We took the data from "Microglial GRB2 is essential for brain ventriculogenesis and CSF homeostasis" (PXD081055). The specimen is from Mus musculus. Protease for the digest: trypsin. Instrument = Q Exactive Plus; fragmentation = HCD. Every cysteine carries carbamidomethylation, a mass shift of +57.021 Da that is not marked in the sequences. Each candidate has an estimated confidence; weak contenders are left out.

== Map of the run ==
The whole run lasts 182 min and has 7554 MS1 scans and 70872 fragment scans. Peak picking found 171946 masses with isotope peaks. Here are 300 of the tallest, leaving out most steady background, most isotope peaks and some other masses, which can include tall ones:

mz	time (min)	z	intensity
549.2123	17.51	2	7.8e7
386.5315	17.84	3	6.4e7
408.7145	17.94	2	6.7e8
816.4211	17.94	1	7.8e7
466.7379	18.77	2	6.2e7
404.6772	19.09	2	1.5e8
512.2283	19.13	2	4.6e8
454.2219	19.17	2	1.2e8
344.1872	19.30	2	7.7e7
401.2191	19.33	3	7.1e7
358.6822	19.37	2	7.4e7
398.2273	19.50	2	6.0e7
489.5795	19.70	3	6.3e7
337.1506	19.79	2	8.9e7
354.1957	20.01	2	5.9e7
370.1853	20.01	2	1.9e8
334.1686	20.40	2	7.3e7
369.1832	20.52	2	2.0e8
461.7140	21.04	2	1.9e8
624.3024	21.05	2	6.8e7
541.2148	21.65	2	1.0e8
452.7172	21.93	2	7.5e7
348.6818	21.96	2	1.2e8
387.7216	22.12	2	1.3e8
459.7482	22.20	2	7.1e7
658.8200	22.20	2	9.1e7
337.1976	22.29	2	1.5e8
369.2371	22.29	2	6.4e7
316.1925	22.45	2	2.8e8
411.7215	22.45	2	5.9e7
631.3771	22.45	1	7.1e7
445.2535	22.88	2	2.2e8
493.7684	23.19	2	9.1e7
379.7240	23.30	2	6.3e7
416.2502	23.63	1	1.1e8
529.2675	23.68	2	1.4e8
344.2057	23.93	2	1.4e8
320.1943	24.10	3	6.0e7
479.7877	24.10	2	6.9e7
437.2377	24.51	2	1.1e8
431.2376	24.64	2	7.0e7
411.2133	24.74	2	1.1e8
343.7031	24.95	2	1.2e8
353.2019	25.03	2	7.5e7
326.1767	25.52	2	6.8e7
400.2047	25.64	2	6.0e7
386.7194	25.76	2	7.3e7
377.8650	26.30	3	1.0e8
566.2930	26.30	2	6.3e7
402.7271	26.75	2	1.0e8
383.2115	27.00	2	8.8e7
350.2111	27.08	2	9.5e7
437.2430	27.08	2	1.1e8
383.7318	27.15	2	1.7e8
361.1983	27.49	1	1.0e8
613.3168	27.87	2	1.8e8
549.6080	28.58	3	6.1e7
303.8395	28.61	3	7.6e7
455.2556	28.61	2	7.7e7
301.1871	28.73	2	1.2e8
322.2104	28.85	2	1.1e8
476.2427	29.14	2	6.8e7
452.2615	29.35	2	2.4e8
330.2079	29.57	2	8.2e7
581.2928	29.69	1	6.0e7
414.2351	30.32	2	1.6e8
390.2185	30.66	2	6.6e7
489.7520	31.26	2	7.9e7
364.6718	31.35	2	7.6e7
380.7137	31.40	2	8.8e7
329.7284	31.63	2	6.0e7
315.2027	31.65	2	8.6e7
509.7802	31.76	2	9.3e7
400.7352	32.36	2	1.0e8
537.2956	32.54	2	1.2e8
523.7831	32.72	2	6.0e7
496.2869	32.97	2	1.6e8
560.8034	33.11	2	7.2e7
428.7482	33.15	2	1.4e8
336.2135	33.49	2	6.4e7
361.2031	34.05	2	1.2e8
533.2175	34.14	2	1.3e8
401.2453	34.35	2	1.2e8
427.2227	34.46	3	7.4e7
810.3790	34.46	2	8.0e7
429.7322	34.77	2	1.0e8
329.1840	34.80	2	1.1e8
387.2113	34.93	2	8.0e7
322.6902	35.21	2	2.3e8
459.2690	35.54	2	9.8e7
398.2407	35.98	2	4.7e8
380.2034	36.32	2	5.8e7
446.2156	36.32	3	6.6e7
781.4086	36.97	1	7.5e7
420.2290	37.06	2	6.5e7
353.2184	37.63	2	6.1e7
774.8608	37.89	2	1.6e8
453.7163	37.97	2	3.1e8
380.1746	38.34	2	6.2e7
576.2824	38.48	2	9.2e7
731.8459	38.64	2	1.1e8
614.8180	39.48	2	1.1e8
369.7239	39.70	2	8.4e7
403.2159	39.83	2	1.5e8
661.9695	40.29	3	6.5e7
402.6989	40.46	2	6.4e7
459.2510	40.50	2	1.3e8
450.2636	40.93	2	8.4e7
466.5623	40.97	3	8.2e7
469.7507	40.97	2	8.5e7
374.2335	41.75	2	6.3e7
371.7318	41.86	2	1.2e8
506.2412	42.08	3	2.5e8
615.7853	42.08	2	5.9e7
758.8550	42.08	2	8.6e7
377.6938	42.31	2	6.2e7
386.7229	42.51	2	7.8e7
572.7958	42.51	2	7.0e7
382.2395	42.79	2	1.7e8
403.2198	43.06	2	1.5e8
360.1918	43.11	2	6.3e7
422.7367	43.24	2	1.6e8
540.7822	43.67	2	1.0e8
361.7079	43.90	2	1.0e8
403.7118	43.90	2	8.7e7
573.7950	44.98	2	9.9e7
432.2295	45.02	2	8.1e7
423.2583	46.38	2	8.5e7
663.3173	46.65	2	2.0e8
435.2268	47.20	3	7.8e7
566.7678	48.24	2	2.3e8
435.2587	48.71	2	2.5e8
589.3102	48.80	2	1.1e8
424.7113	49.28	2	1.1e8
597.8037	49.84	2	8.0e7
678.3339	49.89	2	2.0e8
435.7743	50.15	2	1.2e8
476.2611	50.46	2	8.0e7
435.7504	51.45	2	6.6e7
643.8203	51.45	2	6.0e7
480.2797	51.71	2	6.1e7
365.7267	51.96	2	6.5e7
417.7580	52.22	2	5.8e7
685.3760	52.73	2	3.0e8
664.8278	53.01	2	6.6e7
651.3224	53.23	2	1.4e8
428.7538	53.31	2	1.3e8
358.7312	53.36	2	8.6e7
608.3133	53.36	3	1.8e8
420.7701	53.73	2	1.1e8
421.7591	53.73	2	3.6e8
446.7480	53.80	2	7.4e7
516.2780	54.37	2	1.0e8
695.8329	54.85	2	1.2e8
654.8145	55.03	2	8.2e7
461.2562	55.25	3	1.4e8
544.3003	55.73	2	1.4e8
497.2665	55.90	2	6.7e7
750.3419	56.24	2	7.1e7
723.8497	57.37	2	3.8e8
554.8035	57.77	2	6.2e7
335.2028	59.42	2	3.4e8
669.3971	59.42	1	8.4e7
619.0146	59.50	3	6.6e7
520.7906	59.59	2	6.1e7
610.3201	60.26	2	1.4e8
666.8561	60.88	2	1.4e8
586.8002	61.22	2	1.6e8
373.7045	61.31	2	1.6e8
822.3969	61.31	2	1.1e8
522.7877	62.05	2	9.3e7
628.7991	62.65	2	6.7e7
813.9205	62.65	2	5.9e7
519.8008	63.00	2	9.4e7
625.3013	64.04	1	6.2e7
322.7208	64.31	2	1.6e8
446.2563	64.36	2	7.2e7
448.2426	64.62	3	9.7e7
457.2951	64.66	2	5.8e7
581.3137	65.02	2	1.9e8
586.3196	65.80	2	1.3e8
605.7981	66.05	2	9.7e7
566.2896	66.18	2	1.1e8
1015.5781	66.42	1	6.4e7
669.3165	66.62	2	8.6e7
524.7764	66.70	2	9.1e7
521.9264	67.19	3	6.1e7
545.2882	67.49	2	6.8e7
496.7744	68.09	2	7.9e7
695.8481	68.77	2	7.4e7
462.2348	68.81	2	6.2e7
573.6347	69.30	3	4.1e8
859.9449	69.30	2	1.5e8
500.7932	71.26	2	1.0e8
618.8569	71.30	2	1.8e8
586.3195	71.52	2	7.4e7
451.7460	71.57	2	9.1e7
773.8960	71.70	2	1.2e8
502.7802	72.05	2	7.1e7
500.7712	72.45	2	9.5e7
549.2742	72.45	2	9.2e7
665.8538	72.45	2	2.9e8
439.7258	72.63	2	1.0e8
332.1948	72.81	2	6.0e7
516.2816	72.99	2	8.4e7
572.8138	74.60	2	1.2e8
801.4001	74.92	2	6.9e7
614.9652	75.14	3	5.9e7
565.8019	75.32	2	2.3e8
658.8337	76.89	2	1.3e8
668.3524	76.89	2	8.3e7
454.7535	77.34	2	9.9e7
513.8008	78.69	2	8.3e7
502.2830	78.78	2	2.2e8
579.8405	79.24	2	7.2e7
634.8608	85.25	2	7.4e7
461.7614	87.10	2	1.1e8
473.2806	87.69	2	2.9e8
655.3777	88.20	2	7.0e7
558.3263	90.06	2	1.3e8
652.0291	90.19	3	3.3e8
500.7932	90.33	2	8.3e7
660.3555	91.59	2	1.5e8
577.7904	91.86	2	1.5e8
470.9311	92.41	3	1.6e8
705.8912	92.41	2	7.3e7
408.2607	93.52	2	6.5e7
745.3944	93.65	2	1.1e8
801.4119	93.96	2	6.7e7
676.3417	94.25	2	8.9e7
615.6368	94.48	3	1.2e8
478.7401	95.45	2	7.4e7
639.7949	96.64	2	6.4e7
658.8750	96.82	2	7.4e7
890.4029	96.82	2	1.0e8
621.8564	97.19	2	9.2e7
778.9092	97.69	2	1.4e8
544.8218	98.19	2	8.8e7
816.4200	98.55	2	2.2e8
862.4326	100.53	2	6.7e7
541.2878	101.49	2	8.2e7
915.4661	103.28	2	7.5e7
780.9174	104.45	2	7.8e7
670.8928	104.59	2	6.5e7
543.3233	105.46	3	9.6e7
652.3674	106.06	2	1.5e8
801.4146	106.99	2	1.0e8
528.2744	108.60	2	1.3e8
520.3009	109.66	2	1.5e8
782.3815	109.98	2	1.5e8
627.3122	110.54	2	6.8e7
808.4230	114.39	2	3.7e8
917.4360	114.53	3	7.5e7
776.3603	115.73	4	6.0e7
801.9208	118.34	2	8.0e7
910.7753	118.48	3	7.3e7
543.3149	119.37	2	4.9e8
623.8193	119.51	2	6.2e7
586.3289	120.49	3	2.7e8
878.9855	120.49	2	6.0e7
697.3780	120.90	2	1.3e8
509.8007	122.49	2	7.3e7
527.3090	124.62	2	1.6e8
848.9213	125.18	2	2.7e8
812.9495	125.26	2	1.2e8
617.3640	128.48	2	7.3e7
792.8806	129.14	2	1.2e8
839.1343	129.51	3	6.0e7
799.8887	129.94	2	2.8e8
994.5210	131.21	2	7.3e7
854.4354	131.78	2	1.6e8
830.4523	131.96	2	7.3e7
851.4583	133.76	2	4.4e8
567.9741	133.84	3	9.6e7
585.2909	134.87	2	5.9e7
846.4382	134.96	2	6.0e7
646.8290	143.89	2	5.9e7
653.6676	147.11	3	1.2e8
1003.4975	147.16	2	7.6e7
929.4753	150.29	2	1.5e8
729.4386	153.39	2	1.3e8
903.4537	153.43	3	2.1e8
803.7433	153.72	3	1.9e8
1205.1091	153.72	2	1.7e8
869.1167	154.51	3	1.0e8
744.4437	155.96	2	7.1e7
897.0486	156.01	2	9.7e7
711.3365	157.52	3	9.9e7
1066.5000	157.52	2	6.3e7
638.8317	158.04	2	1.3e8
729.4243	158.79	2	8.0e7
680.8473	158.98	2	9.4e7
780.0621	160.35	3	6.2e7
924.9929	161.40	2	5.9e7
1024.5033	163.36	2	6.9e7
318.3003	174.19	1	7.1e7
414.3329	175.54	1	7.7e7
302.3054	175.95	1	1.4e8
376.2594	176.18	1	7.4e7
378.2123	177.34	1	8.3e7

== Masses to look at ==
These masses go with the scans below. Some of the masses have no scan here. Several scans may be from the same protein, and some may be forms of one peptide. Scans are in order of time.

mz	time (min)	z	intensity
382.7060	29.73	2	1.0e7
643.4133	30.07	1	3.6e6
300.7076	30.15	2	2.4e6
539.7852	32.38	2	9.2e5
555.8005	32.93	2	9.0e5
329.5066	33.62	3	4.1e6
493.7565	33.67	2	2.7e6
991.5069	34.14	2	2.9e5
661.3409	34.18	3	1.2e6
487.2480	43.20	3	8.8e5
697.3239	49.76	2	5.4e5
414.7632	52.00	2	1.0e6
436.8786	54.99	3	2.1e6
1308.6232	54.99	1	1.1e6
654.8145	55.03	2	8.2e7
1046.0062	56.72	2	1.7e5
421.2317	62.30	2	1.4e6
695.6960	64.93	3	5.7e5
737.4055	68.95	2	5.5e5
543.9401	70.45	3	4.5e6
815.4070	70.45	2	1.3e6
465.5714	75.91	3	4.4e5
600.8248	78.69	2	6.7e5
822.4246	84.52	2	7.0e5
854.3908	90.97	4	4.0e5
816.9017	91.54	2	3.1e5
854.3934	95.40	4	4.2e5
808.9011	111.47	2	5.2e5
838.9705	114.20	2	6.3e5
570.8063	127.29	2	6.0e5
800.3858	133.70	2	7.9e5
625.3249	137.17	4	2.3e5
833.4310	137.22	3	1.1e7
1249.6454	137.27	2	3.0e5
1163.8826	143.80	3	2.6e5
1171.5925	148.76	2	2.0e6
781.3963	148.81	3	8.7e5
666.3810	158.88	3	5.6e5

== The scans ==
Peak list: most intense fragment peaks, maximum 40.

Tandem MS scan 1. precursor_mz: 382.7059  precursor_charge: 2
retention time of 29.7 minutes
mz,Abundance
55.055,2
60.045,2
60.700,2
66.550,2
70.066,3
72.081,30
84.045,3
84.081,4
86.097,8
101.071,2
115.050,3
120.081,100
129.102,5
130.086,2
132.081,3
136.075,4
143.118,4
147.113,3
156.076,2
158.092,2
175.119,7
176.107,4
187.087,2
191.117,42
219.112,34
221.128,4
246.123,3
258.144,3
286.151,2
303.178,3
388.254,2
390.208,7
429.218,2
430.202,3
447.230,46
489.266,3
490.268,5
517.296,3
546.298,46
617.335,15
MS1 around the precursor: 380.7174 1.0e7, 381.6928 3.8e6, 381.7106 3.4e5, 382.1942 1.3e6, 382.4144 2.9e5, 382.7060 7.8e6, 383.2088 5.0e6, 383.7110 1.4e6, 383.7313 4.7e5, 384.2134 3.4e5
ID: FAVGSGAR (secure)
Interpreted peaks: 175.119 y1 | 303.178 y3 | 390.208 y4 | 447.230 y5 | 546.298 y6 | 617.335 y7 | 219.112 b2 | 158.092 y1-NH3 | 286.151 y3-NH3 | 429.218 y5-H2O | 430.202 y5-NH3 | 191.117 a2 | 60.045 S immonium | 72.081 V immonium | 120.081 F immonium

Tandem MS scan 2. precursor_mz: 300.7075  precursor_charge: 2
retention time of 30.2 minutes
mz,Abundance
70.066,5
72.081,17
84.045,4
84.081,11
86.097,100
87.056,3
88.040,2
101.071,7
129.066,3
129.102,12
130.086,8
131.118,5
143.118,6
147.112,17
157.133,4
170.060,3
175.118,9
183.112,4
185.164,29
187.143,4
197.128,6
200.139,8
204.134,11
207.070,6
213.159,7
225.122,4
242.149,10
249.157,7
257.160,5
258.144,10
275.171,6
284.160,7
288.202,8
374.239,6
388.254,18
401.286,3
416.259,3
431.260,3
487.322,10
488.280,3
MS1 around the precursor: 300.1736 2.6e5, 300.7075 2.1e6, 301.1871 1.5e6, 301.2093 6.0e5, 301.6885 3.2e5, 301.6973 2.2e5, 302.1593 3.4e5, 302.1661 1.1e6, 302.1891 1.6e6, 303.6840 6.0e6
ID: unassigned

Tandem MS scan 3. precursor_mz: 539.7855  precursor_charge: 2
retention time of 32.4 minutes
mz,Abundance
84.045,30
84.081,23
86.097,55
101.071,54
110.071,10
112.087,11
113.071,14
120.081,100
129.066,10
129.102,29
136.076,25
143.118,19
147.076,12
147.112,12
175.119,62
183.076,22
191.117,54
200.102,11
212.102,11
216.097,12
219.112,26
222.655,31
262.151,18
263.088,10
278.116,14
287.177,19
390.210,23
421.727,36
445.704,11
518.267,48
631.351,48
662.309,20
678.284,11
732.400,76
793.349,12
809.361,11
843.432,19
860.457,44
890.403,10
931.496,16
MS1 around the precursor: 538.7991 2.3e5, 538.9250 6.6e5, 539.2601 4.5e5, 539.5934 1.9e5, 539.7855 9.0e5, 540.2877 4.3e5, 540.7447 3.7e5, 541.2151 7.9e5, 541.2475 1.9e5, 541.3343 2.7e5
ID: FAQTLQQSR (secure)
Interpreted peaks: 175.119 y1 | 262.151 y2 | 390.210 y3 | 518.267 y4 | 631.351 y5 | 732.400 y6 | 860.457 y7 | 931.496 y8 | 219.112 b2 | 843.432 y7-NH3 | 421.727 y7-H2O++ | 191.117 a2 | 200.102 int AQ | 216.097 int QS | 84.045 Q-NH3 immonium | 86.097 L/I immonium | 101.071 Q immonium | 112.087 R-NH3 immonium | 120.081 F immonium

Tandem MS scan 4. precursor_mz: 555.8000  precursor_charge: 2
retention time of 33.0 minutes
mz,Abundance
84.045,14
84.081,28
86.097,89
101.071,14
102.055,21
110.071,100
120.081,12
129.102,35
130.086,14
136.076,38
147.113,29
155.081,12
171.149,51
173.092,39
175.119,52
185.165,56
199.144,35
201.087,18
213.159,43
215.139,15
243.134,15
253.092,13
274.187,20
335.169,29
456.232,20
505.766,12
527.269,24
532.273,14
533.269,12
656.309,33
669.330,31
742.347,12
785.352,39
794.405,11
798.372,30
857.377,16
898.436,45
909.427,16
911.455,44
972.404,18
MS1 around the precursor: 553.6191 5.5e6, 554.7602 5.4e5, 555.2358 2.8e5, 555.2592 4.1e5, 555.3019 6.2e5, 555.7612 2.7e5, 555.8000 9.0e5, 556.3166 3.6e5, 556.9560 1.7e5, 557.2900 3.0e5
ID: VLLEEGSAHR (probable)
Interpreted peaks: 175.119 y1 | 527.269 y5 | 656.309 y6 | 785.352 y7 | 898.436 y8 | 213.159 b2 | 185.165 a2 | 215.139 int LE-CO | 243.134 int LE | 84.045 E-H2O immonium | 86.097 L/I immonium | 102.055 E immonium | 110.071 H immonium
Probably co-isolated: VVLEHEEVR, charge 2, m/z 555.30; its peaks: 199.144 b2 | 274.187 y2 | 532.273 y4 | 669.330 y5 | 798.372 y6 | 911.455 y7

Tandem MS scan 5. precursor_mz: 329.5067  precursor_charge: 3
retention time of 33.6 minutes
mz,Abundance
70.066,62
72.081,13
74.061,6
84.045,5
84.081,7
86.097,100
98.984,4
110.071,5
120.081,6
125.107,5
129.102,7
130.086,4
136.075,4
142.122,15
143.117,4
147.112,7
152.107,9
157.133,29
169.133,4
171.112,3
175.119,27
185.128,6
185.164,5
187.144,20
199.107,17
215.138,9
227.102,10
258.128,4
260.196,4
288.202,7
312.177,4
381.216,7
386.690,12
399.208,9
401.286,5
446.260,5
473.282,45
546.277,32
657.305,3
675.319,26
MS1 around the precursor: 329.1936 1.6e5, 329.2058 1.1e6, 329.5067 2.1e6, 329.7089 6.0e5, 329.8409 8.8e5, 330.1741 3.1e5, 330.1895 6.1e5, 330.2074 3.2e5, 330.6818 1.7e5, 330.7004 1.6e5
ID: LTPEFSHR (secure)
Interpreted peaks: 175.119 y1 | 312.177 y2 | 399.208 y3 | 546.277 y4 | 675.319 y5 | 386.690 y6++ | 258.128 y6+++ | 215.138 b2 | 657.305 y5-H2O | 187.144 a2 | 171.112 int TP-CO | 199.107 int TP | 227.102 int PE | 70.066 P immonium | 74.061 T immonium | 84.045 E-H2O immonium | 86.097 L/I immonium | 110.071 H immonium | 120.081 F immonium

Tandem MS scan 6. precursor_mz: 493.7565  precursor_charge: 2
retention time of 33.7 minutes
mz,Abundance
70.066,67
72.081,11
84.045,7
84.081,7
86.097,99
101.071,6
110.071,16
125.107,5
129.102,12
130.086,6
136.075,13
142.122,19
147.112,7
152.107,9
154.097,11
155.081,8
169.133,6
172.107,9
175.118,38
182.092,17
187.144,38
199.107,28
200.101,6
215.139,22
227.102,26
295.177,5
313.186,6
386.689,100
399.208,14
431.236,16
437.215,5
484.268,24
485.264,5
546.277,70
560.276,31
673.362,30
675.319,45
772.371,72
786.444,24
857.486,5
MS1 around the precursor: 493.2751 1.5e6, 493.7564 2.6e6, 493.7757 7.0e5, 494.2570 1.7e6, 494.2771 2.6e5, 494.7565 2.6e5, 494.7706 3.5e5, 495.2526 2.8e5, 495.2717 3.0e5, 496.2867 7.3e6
Same neutral mass as scan 5, in a different charge state and at about the same time. Shared peaks include that scan's b2, y1, y3, y4, y5 and y6++.
ID: LTPEFSHR (secure)
Interpreted peaks: 175.118 y1 | 399.208 y3 | 546.277 y4 | 675.319 y5 | 772.371 y6 | 386.689 y6++ | 437.215 y7++ | 215.139 b2 | 187.144 a2 | 199.107 int TP | 227.102 int PE | 70.066 P immonium | 84.045 E-H2O immonium | 86.097 L/I immonium | 110.071 H immonium

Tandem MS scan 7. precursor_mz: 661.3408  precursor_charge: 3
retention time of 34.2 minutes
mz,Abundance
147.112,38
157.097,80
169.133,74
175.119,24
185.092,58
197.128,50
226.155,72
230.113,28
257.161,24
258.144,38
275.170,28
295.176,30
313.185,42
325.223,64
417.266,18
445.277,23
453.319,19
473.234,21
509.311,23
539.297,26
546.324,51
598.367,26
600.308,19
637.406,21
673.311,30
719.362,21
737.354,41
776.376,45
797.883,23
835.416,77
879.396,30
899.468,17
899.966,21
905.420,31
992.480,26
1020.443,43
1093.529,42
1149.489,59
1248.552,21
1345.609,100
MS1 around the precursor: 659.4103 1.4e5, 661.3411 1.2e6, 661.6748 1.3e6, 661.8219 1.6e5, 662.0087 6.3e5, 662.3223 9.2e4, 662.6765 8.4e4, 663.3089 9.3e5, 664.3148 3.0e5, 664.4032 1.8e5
ID: SPKPVKPVEDEDDTGLQK (secure)
Interpreted peaks: 147.112 y1 | 275.170 y2 | 445.277 y4 | 546.324 y5 | 776.376 y7 | 905.420 y8 | 1020.443 y9 | 1149.489 y10 | 1248.552 y11 | 1345.609 y12 | 673.311 y12++ | 737.354 y13++ | 835.416 y15++ | 899.468 y16++ | 185.092 b2 | 313.185 b3 | 157.097 b3++ | 509.311 b5 | 637.406 b6 | 417.266 b8++ | 539.297 b10++ | 797.883 b15++ | 257.161 y2-H2O | 258.144 y2-NH3 | 295.176 b3-H2O | 169.133 int PV-CO | 197.128 int PV | 226.155 int PK | 325.223 int KPV | 453.319 int KPVK | 899.966 y16++ isotope

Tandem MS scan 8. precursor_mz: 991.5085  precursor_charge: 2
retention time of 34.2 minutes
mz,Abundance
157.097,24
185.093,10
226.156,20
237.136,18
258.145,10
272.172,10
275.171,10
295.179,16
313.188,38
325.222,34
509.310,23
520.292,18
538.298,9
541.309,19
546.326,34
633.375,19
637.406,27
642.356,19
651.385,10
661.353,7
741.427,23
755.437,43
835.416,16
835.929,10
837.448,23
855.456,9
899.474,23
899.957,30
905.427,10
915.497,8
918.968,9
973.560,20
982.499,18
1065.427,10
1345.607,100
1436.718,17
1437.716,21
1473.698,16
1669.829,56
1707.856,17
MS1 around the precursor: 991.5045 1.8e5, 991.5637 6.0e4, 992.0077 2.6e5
The same neutral mass as scan 7, at another charge and at about the same time. Recurring here: that scan's b5, b6, y2, y5, y8, y12, y15++ and y16++.
ID: SPKPVKPVEDEDDTGLQK (probable)
Interpreted peaks: 275.171 y2 | 546.326 y5 | 661.353 y6 | 905.427 y8 | 1345.607 y12 | 1473.698 y13 | 1669.829 y15 | 835.416 y15++ | 899.474 y16++ | 185.093 b2 | 313.188 b3 | 509.310 b5 | 637.406 b6 | 1436.718 b13 | 1707.856 b16 | 258.145 y2-NH3 | 295.179 b3-H2O | 157.097 a2 | 982.499 parent-H2O++ | 226.156 int PK | 325.222 int KPV | 1437.716 b13 isotope

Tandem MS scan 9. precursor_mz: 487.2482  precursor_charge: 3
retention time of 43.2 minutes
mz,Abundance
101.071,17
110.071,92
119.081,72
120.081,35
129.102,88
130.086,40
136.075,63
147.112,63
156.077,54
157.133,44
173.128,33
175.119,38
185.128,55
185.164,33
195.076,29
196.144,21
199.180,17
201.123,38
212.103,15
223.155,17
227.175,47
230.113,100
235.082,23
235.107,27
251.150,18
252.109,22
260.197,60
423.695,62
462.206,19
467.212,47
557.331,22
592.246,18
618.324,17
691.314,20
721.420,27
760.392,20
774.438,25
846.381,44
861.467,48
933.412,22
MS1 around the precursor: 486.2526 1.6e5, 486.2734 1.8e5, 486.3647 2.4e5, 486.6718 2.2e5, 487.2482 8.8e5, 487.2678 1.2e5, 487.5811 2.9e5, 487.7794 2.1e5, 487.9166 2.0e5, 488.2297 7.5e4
ID: TQIALSPNNHEVH (favoured)
Interpreted peaks: 156.077 y1 | 846.381 y7 | 423.695 y7++ | 933.412 y8 | 467.212 y8++ | 230.113 b2 | 212.103 b2-H2O | 592.246 int PNNHE | 691.314 int PNNHEV | 101.071 Q immonium | 110.071 H immonium

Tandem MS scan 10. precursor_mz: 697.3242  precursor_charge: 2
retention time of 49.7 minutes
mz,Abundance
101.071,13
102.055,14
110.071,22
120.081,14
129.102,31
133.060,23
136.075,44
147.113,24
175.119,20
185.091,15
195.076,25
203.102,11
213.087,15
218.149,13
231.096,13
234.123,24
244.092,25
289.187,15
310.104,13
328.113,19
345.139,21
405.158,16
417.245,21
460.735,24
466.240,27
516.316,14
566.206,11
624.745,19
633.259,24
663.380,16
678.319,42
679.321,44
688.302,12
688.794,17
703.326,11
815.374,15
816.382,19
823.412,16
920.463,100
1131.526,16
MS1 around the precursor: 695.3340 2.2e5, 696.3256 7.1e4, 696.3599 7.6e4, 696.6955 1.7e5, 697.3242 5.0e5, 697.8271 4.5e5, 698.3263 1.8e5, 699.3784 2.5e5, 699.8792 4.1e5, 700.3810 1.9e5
ID: ETDQPCFVQAAK (secure)
Interpreted peaks: 147.113 y1 | 218.149 y2 | 289.187 y3 | 417.245 y4 | 516.316 y5 | 663.380 y6 | 823.412 y7 | 920.463 y8 | 460.735 y8++ | 231.096 b2 | 129.102 y1-H2O | 213.087 b2-H2O | 328.113 b3-H2O | 102.055 a1 | 203.102 a2 | 345.139 int TDQ | 405.158 int PCF | 703.326 int PCFVQA | 101.071 Q immonium | 120.081 F immonium

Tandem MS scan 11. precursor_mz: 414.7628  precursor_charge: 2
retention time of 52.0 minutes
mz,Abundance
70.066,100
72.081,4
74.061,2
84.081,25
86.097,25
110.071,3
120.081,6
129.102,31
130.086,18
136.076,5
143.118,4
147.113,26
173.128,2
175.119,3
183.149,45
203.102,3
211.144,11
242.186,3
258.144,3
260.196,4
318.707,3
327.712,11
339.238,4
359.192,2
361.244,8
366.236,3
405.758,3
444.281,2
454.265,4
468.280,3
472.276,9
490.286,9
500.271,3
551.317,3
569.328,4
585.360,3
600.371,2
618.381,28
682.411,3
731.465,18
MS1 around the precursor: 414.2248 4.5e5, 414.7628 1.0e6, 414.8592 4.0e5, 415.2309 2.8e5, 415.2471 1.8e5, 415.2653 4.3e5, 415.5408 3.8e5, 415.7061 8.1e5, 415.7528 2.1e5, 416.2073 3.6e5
ID: TKLELPK (uncertain); alternatively PIMARIK (outside chance)
Interpreted peaks, assuming the first: 147.113 y1 | 472.276 b4 | 585.360 b5 | 682.411 b6 | 129.102 y1-H2O | 130.086 y1-NH3 | 339.238 y3-H2O | 468.280 y4-H2O | 454.265 b4-H2O | 74.061 a1 | 444.281 a4 | 405.758 parent-H2O++ | 183.149 int LP-CO | 211.144 int LP | 242.186 int KL | 70.066 P immonium | 84.081 K-NH3 immonium | 86.097 L/I immonium

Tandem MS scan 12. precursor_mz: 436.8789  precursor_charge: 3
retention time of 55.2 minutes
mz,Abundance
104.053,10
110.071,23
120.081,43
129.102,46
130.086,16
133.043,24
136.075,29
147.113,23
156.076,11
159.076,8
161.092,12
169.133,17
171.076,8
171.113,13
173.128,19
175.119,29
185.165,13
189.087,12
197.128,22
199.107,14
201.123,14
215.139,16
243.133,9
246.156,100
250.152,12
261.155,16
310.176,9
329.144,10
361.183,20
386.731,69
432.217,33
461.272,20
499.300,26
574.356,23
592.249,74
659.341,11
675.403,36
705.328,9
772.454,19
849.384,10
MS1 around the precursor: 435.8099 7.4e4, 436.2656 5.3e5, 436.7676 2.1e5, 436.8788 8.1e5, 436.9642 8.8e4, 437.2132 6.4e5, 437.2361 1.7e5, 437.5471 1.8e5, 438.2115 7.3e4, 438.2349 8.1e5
ID: TSASIGSLCADAR (secure)
Interpreted peaks: 175.119 y1 | 246.156 y2 | 361.183 y3 | 432.217 y4 | 592.249 y5 | 705.328 y6 | 849.384 y8 | 189.087 b2 | 171.076 b2-H2O | 329.144 b4-H2O | 161.092 a2 | 133.043 C(cam) immonium
Probably co-isolated: VPTISINK, charge 2, m/z 436.27; its peaks: 147.113 y1 | 197.128 b2 | 261.155 y2 | 461.272 y4 | 574.356 y5 | 675.403 y6 | 772.454 y7

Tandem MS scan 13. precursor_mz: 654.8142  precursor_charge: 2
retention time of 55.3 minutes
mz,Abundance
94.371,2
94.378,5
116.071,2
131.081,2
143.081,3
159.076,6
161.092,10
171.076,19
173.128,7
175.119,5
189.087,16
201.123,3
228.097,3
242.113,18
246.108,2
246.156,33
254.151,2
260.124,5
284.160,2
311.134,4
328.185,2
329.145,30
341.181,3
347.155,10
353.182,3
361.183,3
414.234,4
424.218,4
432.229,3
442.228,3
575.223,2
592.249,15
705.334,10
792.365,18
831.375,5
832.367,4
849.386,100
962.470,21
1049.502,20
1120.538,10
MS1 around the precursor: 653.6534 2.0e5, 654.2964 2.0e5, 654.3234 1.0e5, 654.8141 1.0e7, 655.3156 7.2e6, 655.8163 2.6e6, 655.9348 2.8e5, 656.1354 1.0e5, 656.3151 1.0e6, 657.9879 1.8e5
Same neutral mass as scan 12, at another charge and at about the same time. Shared peaks include scan 12's b2, y1, y2, y3, y5, y6 and y8.
ID: TSASIGSLCADAR (secure)
Interpreted peaks: 175.119 y1 | 246.156 y2 | 361.183 y3 | 592.249 y5 | 705.334 y6 | 792.365 y7 | 849.386 y8 | 962.470 y9 | 1049.502 y10 | 1120.538 y11 | 189.087 b2 | 260.124 b3 | 347.155 b4 | 575.223 y5-NH3 | 831.375 y8-H2O | 832.367 y8-NH3 | 171.076 b2-H2O | 242.113 b3-H2O | 329.145 b4-H2O | 442.228 b5-H2O | 161.092 a2 | 131.081 int SA-CO | 159.076 int SA | 173.128 int SI-CO | 201.123 int SI | 228.097 int SAS-H2O | 246.108 int SAS

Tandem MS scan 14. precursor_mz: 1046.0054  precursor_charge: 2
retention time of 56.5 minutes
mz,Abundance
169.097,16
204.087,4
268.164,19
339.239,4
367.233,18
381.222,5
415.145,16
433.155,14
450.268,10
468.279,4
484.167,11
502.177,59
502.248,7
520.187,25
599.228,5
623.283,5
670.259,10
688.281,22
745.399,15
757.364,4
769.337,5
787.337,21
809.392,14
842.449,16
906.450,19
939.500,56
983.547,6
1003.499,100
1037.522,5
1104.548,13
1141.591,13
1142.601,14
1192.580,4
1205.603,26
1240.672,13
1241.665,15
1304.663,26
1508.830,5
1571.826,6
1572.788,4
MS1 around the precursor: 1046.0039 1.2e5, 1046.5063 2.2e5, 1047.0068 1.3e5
ID: (ac)-SSDTSPAVVTTPPPPSM(ox)PHK (secure)
Interpreted peaks: 381.222 y3 | 809.392 y7 | 906.450 y8 | 1003.499 y9 | 1104.548 y10 | 1205.603 y11 | 1304.663 y12 | 1571.826 y15 | 433.155 b4 | 520.187 b5 | 688.281 b7 | 787.337 b8 | 745.399 y7-CH4SO | 842.449 y8-CH4SO | 939.500 y9-CH4SO | 1141.591 y11-CH4SO | 1240.672 y12-CH4SO | 415.145 b4-H2O | 502.177 b5-H2O | 599.228 b6-H2O | 670.259 b7-H2O | 769.337 b8-H2O | 169.097 int PA | 268.164 int PAV | 367.233 int PAVV | 468.279 int PAVVT | 623.283 int PPPPSM(ox) | 1142.601 y11-CH4SO isotope | 1241.665 y12-CH4SO isotope

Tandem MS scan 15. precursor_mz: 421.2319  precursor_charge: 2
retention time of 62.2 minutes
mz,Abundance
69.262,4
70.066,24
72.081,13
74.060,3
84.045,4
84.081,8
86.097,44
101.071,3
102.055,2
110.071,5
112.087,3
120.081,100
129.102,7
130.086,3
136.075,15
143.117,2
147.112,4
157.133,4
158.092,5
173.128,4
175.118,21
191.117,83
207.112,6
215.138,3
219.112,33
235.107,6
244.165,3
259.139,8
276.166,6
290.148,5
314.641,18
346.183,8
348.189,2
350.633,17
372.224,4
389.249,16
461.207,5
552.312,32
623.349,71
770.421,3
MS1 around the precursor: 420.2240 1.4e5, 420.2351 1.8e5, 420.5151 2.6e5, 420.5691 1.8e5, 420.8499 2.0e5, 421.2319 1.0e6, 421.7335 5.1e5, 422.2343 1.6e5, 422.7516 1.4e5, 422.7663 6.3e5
ID: AFAYLTR (secure)
Interpreted peaks: 175.118 y1 | 276.166 y2 | 389.249 y3 | 552.312 y4 | 623.349 y5 | 770.421 y6 | 219.112 b2 | 290.148 b3 | 158.092 y1-NH3 | 259.139 y2-NH3 | 372.224 y3-NH3 | 191.117 a2 | 207.112 int AY-CO | 215.138 int LT | 235.107 int AY | 348.189 int AYL | 74.060 T immonium | 86.097 L/I immonium | 112.087 R-NH3 immonium | 120.081 F immonium | 136.075 Y immonium

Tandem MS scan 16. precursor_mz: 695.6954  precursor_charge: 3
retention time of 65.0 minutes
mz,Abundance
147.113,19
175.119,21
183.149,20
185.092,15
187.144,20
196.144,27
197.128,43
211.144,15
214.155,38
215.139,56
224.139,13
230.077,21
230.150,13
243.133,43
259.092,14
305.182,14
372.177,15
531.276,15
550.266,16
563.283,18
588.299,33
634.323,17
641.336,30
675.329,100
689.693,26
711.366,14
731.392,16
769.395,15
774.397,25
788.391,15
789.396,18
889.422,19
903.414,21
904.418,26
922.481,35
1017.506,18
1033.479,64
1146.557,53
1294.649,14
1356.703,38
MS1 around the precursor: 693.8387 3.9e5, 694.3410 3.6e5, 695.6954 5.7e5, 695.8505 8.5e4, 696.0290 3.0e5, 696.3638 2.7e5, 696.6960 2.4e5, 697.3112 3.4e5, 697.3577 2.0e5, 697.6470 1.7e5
ID: QIEETKPLLGSDVSGPEGTK (secure)
Interpreted peaks: 147.113 y1 | 305.182 y3 | 531.276 y5 | 588.299 y6 | 675.329 y7 | 774.397 y8 | 889.422 y9 | 1033.479 y11 | 1146.557 y12 | 1356.703 y14 | 230.150 y2-H2O | 224.139 b2-H2O | 711.366 b6-H2O | 1294.649 b12-NH3 | 769.395 b15-NH3++ | 214.155 a2 | 689.693 parent-H2O+++ | 183.149 int PL-CO | 211.144 int PL | 215.139 int IE-CO | 243.133 int IE | 259.092 int EE | 372.177 int IEE

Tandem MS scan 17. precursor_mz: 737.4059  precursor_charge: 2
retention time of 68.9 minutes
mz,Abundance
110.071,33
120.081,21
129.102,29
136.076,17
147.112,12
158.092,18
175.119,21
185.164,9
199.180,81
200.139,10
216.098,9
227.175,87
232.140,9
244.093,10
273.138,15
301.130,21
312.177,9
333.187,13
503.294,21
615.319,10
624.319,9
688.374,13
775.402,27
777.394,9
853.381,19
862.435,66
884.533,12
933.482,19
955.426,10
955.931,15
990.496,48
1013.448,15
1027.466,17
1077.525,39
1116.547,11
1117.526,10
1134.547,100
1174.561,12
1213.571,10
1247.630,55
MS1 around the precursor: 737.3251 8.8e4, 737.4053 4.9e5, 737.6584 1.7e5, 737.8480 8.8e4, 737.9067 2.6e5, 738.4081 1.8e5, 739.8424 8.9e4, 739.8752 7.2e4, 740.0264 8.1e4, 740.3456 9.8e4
ID: ILLGSGASSNAGLTGR (secure)
Interpreted peaks: 175.119 y1 | 232.140 y2 | 333.187 y3 | 503.294 y5 | 688.374 y7 | 775.402 y8 | 862.435 y9 | 933.482 y10 | 990.496 y11 | 1077.525 y12 | 1134.547 y13 | 1247.630 y14 | 624.319 y14++ | 227.175 b2 | 158.092 y1-NH3 | 1116.547 y13-H2O | 1117.526 y13-NH3 | 615.319 y14-H2O++ | 199.180 a2 | 216.098 int SGA

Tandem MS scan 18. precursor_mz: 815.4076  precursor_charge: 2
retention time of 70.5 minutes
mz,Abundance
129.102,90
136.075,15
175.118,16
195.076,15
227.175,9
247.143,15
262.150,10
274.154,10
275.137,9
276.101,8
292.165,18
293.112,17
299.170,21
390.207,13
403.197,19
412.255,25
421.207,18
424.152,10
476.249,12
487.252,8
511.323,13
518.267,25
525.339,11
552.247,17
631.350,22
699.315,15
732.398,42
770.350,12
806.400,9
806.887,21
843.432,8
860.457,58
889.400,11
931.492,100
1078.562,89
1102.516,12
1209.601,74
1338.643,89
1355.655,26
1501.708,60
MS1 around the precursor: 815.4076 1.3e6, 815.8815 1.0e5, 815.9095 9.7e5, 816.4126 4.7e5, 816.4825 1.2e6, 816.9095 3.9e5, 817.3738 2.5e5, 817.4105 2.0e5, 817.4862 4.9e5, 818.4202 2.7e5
Compared with scan 3, the neutral mass is about 551.24 Da heavier. Recurring here: that scan's y1, y2, y3, y4, y5, y6, y7 and y8. Shifted by that mass: scan 3's b2 to 770.350 (b6 here).
ID: KYEMFAQTLQQSR (secure)
Interpreted peaks: 175.118 y1 | 262.150 y2 | 390.207 y3 | 518.267 y4 | 631.350 y5 | 732.398 y6 | 860.457 y7 | 931.492 y8 | 1078.562 y9 | 1209.601 y10 | 1338.643 y11 | 1501.708 y12 | 292.165 b2 | 421.207 b3 | 552.247 b4 | 699.315 b5 | 770.350 b6 | 843.432 y7-NH3 | 274.154 b2-H2O | 275.137 b2-NH3 | 403.197 b3-H2O | 806.400 parent-H2O++ | 806.887 parent-NH3++ | 293.112 int YE | 424.152 int YEM | 136.075 Y immonium

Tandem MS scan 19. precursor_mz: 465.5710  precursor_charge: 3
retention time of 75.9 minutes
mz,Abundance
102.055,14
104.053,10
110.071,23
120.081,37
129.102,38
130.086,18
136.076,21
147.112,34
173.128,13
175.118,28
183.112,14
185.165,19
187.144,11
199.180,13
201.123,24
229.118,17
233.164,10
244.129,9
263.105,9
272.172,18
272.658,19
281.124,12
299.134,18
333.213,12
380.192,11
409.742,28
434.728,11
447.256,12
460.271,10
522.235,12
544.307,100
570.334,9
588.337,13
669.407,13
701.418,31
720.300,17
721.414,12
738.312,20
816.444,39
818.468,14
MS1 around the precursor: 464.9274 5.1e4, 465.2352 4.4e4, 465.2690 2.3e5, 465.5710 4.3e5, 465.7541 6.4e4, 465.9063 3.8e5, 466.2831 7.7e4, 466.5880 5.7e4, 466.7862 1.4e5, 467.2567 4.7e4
ID: KDFMESLPNSVK (secure)
Interpreted peaks: 147.112 y1 | 333.213 y3 | 447.256 y4 | 544.307 y5 | 272.658 y5++ | 244.129 b2 | 522.235 b4 | 738.312 b6 | 129.102 y1-H2O | 130.086 y1-NH3 | 720.300 b6-H2O | 281.124 int PNS-H2O | 299.134 int PNS | 102.055 E immonium | 104.053 M immonium | 120.081 F immonium

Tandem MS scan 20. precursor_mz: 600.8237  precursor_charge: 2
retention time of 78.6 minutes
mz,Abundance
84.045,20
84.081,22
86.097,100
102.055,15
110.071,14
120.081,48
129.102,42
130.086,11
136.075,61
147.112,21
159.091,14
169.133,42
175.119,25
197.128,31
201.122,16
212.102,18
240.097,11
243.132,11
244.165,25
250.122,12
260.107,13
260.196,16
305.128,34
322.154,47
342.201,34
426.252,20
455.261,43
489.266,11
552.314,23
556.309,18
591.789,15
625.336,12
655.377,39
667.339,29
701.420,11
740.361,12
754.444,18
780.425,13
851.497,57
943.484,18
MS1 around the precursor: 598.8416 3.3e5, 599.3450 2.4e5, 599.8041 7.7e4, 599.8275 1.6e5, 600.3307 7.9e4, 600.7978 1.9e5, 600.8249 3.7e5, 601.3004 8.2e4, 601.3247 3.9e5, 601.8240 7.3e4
ID: WYPVVTPNPK (secure)
Interpreted peaks: 147.112 y1 | 244.165 y2 | 455.261 y4 | 556.309 y5 | 655.377 y6 | 754.444 y7 | 851.497 y8 | 426.252 y8++ | 129.102 y1-H2O | 130.086 y1-NH3 | 322.154 a2 | 84.081 K-NH3 immonium | 136.075 Y immonium | 159.091 W immonium
Probably co-isolated: QEYLDTLYR, charge 2, m/z 600.80; its peaks: 175.119 y1 | 552.314 y4 | 667.339 y5 | 780.425 y6 | 943.484 y7

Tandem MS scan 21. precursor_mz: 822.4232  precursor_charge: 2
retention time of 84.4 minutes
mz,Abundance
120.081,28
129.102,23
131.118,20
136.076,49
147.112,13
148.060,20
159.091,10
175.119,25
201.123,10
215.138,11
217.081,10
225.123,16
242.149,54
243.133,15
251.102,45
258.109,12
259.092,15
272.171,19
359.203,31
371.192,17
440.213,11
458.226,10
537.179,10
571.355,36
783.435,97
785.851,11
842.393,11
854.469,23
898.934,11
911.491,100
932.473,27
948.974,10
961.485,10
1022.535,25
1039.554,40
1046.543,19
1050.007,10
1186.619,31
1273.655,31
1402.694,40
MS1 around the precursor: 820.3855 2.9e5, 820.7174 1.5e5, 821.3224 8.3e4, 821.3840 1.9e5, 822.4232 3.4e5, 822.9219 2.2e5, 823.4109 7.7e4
ID: LQESFQGAPDVISPR (secure)
Interpreted peaks: 175.119 y1 | 272.171 y2 | 359.203 y3 | 571.355 y5 | 783.435 y7 | 854.469 y8 | 911.491 y9 | 1039.554 y10 | 1186.619 y11 | 1273.655 y12 | 1402.694 y13 | 242.149 b2 | 371.192 b3 | 458.226 b4 | 225.123 b2-NH3 | 440.213 b4-H2O | 201.123 int IS | 217.081 int ES | 258.109 int QE | 120.081 F immonium

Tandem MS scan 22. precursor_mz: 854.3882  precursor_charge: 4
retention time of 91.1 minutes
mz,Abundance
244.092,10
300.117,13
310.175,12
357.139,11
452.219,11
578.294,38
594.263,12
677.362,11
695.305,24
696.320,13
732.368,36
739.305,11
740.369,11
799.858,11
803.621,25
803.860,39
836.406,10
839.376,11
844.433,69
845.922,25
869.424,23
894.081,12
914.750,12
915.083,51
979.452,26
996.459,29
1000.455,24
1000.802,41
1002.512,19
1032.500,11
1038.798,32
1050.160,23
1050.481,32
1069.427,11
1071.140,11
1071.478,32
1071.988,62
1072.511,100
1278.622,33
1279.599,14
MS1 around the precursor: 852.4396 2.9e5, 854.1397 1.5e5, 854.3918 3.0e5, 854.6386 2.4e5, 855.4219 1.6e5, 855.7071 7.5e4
ID: TTPDGSIGEM(ox)EHPEN(deam)DLRPLPDVAMTGTCTR (favoured)
Interpreted peaks: 594.263 y5 | 695.305 y6 | 996.459 y9 | 844.433 y15++ | 1072.511 y19++ | 915.083 y24+++ | 1000.802 y27+++ | 1071.478 y29+++ | 803.860 y29++++ | 979.452 y9-NH3 | 357.139 int PDGS

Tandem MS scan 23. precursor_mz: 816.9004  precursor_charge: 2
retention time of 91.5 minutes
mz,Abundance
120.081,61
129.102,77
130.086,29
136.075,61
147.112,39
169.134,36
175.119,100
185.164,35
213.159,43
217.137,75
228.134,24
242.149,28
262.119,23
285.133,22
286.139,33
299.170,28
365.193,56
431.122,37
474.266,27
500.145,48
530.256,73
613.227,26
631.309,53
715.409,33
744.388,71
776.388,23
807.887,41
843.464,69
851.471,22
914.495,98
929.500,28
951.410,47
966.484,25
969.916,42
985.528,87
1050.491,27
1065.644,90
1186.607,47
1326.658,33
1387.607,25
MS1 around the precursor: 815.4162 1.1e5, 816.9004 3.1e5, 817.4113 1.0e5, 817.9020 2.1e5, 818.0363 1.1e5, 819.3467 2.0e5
ID: QGDM(ox)SLAAVLTPEER (secure)
Interpreted peaks: 175.119 y1 | 530.256 y4 | 631.309 y5 | 744.388 y6 | 843.464 y7 | 914.495 y8 | 985.528 y9 | 431.122 b4-NH3 | 807.887 parent-H2O++ | 242.149 int AAV

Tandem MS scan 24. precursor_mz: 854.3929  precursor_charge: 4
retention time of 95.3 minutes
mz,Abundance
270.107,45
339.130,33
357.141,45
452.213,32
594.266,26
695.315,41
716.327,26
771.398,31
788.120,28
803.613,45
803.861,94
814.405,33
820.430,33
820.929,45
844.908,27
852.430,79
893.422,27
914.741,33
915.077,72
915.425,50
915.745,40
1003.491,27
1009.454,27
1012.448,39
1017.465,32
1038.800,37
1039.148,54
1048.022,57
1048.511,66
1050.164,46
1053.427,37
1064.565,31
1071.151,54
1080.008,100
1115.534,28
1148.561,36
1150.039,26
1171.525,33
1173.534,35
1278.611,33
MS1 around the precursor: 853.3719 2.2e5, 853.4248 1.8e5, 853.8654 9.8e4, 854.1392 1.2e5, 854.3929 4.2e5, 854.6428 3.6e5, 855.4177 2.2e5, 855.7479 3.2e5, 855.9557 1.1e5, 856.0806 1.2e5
ID: TTPDGSIGEMEHPENDLRPLPDVAM(ox)TGTCTR with an M+1 precursor (probable)
Interpreted peaks: 594.266 y5 | 695.315 y6 | 1012.448 y9 | 852.430 y15++ | 1080.008 y19++ | 1148.561 y20++ | 1278.611 y22++ | 914.741 y24+++ | 1038.800 y28+++ | 1071.151 y29+++ | 803.613 y29++++ | 820.430 y15-CH4SO++ | 270.107 int PDG | 357.141 int PDGS | 803.861 y29++++ isotope | 820.929 y15-CH4SO++ isotope | 915.077 y24+++ isotope

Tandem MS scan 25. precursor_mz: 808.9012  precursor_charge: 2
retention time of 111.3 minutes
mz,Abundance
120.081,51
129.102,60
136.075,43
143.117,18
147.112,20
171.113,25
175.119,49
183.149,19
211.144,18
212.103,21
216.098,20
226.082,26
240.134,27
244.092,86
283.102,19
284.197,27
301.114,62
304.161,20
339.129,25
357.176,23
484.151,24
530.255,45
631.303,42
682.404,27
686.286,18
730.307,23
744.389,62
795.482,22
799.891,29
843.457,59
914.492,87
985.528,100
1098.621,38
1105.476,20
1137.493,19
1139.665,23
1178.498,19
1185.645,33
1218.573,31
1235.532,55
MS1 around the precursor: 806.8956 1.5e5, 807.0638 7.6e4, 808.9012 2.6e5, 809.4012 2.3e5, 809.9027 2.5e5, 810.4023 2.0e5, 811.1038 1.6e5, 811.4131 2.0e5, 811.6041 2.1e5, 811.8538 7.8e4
Relative to scan 23, this peptide measures about 16.00 Da lighter. Shared peaks include that scan's y1, y4, y5, y6, y7, y8 and y9.
ID: QGDMSLAAVLTPEER (secure)
Interpreted peaks: 175.119 y1 | 304.161 y2 | 530.255 y4 | 631.303 y5 | 744.389 y6 | 843.457 y7 | 914.492 y8 | 985.528 y9 | 1098.621 y10 | 1185.645 y11 | 301.114 b3 | 283.102 b3-H2O | 686.286 b7-NH3 | 799.891 parent-H2O++ | 143.117 int AV-CO | 171.113 int AV | 284.197 int AVL

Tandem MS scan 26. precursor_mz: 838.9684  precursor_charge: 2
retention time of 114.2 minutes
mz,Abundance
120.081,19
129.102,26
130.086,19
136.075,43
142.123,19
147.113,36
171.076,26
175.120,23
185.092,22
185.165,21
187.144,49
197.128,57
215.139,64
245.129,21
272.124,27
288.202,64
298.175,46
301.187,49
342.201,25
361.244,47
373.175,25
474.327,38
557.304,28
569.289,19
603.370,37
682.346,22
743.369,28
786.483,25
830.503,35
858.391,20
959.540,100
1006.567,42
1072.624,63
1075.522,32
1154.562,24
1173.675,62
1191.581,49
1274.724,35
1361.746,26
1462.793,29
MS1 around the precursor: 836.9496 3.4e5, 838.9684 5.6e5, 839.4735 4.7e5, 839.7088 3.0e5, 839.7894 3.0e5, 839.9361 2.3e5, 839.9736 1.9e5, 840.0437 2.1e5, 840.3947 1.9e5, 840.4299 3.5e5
ID: LTTSTTIENIEITIK (secure)
Interpreted peaks: 147.113 y1 | 361.244 y3 | 474.327 y4 | 603.370 y5 | 830.503 y7 | 959.540 y8 | 1072.624 y9 | 1173.675 y10 | 1274.724 y11 | 1361.746 y12 | 1462.793 y13 | 215.139 b2 | 129.102 y1-H2O | 130.086 y1-NH3 | 197.128 b2-H2O | 298.175 b3-H2O | 187.144 a2
Probably co-isolated: DGMEYPFIGEGEPHVDGEPGDLR, charge 3, m/z 839.37; its peaks: 175.120 y1 | 288.202 y2 | 557.304 y5 | 743.369 y7 | 858.391 y8 | 1191.581 y11

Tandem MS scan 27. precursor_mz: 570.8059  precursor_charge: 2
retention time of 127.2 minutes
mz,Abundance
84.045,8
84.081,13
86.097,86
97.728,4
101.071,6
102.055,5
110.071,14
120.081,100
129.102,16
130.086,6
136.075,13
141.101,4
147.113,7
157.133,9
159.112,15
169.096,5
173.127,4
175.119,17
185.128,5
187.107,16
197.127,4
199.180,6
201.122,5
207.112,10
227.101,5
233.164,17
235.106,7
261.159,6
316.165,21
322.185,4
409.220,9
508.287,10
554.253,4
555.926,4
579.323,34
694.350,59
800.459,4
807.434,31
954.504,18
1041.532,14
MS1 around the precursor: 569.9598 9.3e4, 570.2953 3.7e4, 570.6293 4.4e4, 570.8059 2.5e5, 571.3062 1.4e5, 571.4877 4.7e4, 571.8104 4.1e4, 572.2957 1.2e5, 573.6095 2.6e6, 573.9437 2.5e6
ID: VSFLDAVSFR (secure)
Interpreted peaks: 175.119 y1 | 322.185 y2 | 409.220 y3 | 508.287 y4 | 579.323 y5 | 694.350 y6 | 807.434 y7 | 954.504 y8 | 1041.532 y9 | 187.107 b2 | 169.096 b2-H2O | 316.165 b3-H2O | 159.112 a2 | 207.112 int SF-CO | 233.164 int FL-CO | 235.106 int SF | 261.159 int FL | 86.097 L/I immonium | 120.081 F immonium

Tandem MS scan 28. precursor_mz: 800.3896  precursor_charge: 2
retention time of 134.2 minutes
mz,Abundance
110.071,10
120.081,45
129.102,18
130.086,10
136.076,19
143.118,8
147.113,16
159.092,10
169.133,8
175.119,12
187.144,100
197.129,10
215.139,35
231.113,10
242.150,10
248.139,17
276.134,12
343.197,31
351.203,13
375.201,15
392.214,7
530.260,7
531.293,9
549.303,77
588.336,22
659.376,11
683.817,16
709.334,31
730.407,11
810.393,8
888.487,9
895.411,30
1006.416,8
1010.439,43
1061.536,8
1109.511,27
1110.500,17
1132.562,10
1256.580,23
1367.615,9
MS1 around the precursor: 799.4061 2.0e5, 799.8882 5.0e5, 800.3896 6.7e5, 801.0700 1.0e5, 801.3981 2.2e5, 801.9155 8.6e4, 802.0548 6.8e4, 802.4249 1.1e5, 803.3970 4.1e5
ID: TIQFVDWCPTGFK with an M+1 precursor (probable)
Interpreted peaks: 147.113 y1 | 351.203 y3 | 549.303 y5 | 709.334 y6 | 895.411 y7 | 1010.439 y8 | 1109.511 y9 | 1256.580 y10 | 215.139 b2 | 343.197 b3 | 129.102 y1-H2O | 130.086 y1-NH3 | 531.293 y5-H2O | 1367.615 y11-NH3 | 683.817 y11-H2O++ | 197.129 b2-H2O | 187.144 a2 | 242.150 int IQ | 248.139 int QF-CO | 276.134 int QF | 375.201 int QFV | 120.081 F immonium | 159.092 W immonium

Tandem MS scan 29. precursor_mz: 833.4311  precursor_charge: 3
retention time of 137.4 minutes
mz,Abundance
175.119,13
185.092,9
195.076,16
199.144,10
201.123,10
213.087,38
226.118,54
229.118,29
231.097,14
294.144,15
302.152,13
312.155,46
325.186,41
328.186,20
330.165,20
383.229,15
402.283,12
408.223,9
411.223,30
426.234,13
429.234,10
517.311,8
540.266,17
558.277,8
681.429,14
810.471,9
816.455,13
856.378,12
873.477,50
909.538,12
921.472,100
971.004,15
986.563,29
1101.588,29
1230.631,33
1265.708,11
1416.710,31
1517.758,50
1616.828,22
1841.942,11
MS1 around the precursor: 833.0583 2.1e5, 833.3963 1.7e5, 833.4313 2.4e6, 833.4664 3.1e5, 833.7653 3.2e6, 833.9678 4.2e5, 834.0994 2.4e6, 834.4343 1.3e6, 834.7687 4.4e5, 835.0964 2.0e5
ID: ETVVEVPQVTWEDIGGLEDVKR (secure)
Interpreted peaks: 175.119 y1 | 402.283 y3 | 517.311 y4 | 816.455 y7 | 873.477 y8 | 986.563 y9 | 1101.588 y10 | 1230.631 y11 | 1416.710 y12 | 1517.758 y13 | 1616.828 y14 | 1841.942 y16 | 921.472 y16++ | 971.004 y17++ | 231.097 b2 | 330.165 b3 | 429.234 b4 | 558.277 b5 | 213.087 b2-H2O | 312.155 b3-H2O | 411.223 b4-H2O | 540.266 b5-H2O | 199.144 int VV | 201.123 int TV | 226.118 int PQ | 229.118 int VE | 325.186 int VPQ | 328.186 int VVE | 426.234 int PQVT
Probably co-isolated: MGLVDQLVEPLGPGIK, charge 2, m/z 833.47; its peaks: 302.152 b3 | 681.429 y7 | 810.471 y8 | 909.538 y9 | 1265.708 y12

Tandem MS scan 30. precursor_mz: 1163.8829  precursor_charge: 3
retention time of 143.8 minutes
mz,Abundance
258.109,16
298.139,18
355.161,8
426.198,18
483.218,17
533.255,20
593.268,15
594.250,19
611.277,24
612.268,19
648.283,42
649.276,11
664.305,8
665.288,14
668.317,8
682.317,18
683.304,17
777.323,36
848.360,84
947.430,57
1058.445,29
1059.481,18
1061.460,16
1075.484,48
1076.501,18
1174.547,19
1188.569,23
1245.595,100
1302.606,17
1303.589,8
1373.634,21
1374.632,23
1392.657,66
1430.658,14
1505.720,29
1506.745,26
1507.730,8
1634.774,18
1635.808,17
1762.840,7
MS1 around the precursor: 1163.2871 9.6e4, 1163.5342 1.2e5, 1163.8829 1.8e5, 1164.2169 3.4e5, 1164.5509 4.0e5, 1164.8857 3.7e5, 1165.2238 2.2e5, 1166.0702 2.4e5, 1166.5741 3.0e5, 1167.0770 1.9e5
ID: DAGPNGVASYELQAGPEAQELFGLQVAEDQEEK (secure)
Interpreted peaks: 533.255 y4 | 648.283 y5 | 777.323 y6 | 848.360 y7 | 947.430 y8 | 1075.484 y9 | 1188.569 y10 | 1245.595 y11 | 1392.657 y12 | 1505.720 y13 | 1634.774 y14 | 1762.840 y15 | 611.277 b7 | 682.317 b8 | 1061.460 b11 | 1174.547 b12 | 1302.606 b13 | 1373.634 b14 | 1430.658 b15 | 1058.445 y9-NH3 | 1374.632 y12-H2O | 593.268 b7-H2O | 594.250 b7-NH3 | 664.305 b8-H2O | 665.288 b8-NH3 | 258.109 int QE | 298.139 int PEA | 355.161 int AGPE | 426.198 int PEAQ

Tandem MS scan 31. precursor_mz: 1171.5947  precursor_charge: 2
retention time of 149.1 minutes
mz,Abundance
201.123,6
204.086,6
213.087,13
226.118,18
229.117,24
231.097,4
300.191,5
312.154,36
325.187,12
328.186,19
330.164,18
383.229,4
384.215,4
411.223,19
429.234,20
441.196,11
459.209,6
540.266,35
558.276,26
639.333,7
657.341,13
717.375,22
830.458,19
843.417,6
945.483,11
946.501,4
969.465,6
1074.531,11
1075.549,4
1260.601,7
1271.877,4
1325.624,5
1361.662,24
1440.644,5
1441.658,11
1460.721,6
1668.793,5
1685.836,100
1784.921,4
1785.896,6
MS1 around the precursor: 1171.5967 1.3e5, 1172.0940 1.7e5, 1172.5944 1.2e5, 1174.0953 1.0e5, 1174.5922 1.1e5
Relative to scan 29, the neutral mass is about 156.10 Da lighter. The peaks in common include that scan's b2, b3, b4 and b5. Shifted by that mass: scan 29's y8 to 717.375 (y7 here), y9 to 830.458 (y8 here), y10 to 945.483 (y9 here), y11 to 1074.531 (y10 here), y12 to 1260.601 (y11 here).
ID: ETVVEVPQVTWEDIGGLEDVK (secure)
Interpreted peaks: 717.375 y7 | 830.458 y8 | 945.483 y9 | 1074.531 y10 | 1260.601 y11 | 1361.662 y12 | 1460.721 y13 | 1685.836 y15 | 843.417 y15++ | 1784.921 y16 | 231.097 b2 | 330.164 b3 | 429.234 b4 | 558.276 b5 | 657.341 b6 | 1668.793 y15-NH3 | 213.087 b2-H2O | 312.154 b3-H2O | 411.223 b4-H2O | 540.266 b5-H2O | 639.333 b6-H2O | 201.123 int TV | 226.118 int PQ | 229.117 int VE | 300.191 int TVV | 325.187 int VPQ | 328.186 int VVE

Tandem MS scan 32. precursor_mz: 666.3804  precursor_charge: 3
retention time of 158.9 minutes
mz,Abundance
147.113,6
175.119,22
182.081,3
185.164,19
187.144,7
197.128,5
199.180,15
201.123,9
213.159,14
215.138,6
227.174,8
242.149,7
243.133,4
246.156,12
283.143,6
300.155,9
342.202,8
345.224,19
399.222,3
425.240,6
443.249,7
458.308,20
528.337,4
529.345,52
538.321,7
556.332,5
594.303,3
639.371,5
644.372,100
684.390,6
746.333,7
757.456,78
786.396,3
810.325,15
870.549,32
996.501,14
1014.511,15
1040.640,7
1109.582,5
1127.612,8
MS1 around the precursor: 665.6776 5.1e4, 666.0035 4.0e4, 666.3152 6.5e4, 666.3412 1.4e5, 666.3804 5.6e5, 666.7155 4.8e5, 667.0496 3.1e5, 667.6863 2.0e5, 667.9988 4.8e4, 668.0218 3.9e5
ID: LVETLQADSGLLLDALVAR (secure)
Interpreted peaks: 175.119 y1 | 246.156 y2 | 345.224 y3 | 458.308 y4 | 529.345 y5 | 644.372 y6 | 757.456 y7 | 1040.640 y10 | 213.159 b2 | 342.202 b3 | 443.249 b4 | 556.332 b5 | 684.390 b6 | 1014.511 b10 | 425.240 b4-H2O | 538.321 b5-H2O | 996.501 b10-H2O | 1109.582 b11-H2O | 185.164 a2 | 528.337 a5 | 187.144 int TL-CO | 197.128 int TL-H2O | 199.180 int LL-CO | 215.138 int TL | 227.174 int LL | 242.149 int LQ | 300.155 int LDA | 399.222 int DALV

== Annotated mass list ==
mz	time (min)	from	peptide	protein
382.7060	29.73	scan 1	FAVGSGAR	Arpc1a
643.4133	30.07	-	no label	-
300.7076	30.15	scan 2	no label	-
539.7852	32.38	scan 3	FAQTLQQSR	Vcp
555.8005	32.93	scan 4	VLLEEGSAHR	Ubl4a
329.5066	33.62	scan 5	LTPEFSHR	Lancl1
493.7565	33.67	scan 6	LTPEFSHR	Lancl1
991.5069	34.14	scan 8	SPKPVKPVEDEDDTGLQK	Pcdh1
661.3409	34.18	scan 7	SPKPVKPVEDEDDTGLQK	Pcdh1
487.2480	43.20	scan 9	TQIALSPNNHEVH (uncertain)	Arpc1a, if the peptide is right
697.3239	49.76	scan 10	ETDQPCFVQAAK	Trim46
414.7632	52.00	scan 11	TKLELPK (only a guess)	-
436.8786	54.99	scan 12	TSASIGSLCADAR	Plp1
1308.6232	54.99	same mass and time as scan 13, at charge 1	TSASIGSLCADAR	Plp1
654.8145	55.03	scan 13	TSASIGSLCADAR	Plp1
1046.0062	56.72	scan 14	(ac)-SSDTSPAVVTTPPPPSM(ox)PHK	Add3
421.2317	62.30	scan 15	AFAYLTR	Epm2aip1
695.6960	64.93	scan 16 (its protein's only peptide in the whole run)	QIEETKPLLGSDVSGPEGTK	Cmip (rests on one peptide)
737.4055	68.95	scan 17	ILLGSGASSNAGLTGR	Trim46
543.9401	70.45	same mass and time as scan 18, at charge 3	KYEMFAQTLQQSR	Vcp
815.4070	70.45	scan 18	KYEMFAQTLQQSR	Vcp
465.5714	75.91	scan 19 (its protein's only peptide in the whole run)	KDFMESLPNSVK	Nap1l5 (rests on one peptide)
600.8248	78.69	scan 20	WYPVVTPNPK	Dab2ip
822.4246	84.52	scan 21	LQESFQGAPDVISPR	Trim46
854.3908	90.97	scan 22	TTPDGSIGEM(ox)EHPEN(deam)DLRPLPDVAMTGTCTR (uncertain)	Pcdh1, if the peptide is right
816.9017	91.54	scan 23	QGDM(ox)SLAAVLTPEER	Epm2aip1
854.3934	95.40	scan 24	TTPDGSIGEMEHPENDLRPLPDVAM(ox)TGTCTR with an M+1 precursor	Pcdh1
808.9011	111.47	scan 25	QGDMSLAAVLTPEER	Epm2aip1
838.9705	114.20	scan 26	LTTSTTIENIEITIK	Add3
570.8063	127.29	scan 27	VSFLDAVSFR	Trim46
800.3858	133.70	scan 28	TIQFVDWCPTGFK with an M+1 precursor	Tuba1a (or a close relative)
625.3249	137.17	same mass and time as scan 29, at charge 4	ETVVEVPQVTWEDIGGLEDVKR	Vcp
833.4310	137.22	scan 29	ETVVEVPQVTWEDIGGLEDVKR	Vcp
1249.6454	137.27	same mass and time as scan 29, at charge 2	ETVVEVPQVTWEDIGGLEDVKR	Vcp
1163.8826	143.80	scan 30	DAGPNGVASYELQAGPEAQELFGLQVAEDQEEK	Pcdh1
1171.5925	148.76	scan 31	ETVVEVPQVTWEDIGGLEDVK	Vcp
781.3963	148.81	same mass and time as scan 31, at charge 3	ETVVEVPQVTWEDIGGLEDVK	Vcp
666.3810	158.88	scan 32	LVETLQADSGLLLDALVAR	Nol3

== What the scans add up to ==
- Scans 3, 18, 29 and 31: 4 peptides of Transitional endoplasmic reticulum ATPase (Vcp, Q01853). These scans cover residues 466-487 and 754-766 of its 806 residues.
- Scans 7, 8, 24 and 30: 3 peptides of Protocadherin 1 (Pcdh1, F7BJK1). These scans cover residues 35-67, 757-774 and 931-961 of its 1077 residues. Scan 22 may belong here too.
- Scans 10, 17, 21 and 27: 4 peptides of Tripartite motif-containing protein 46 (Trim46, Q7TNM2). These scans cover residues 372-383, 615-629, 661-676 and 702-711 of its 759 residues.
- Scans 14 and 26: 2 peptides of Gamma-adducin (Add3, Q9QYB5). These scans cover residues 2-21 and 649-663 of its 706 residues.
- Scans 15, 23 and 25: 2 peptides of EPM2A-interacting protein 1 (Epm2aip1, Q8VEH5). These scans cover residues 83-97 and 561-567 of its 606 residues.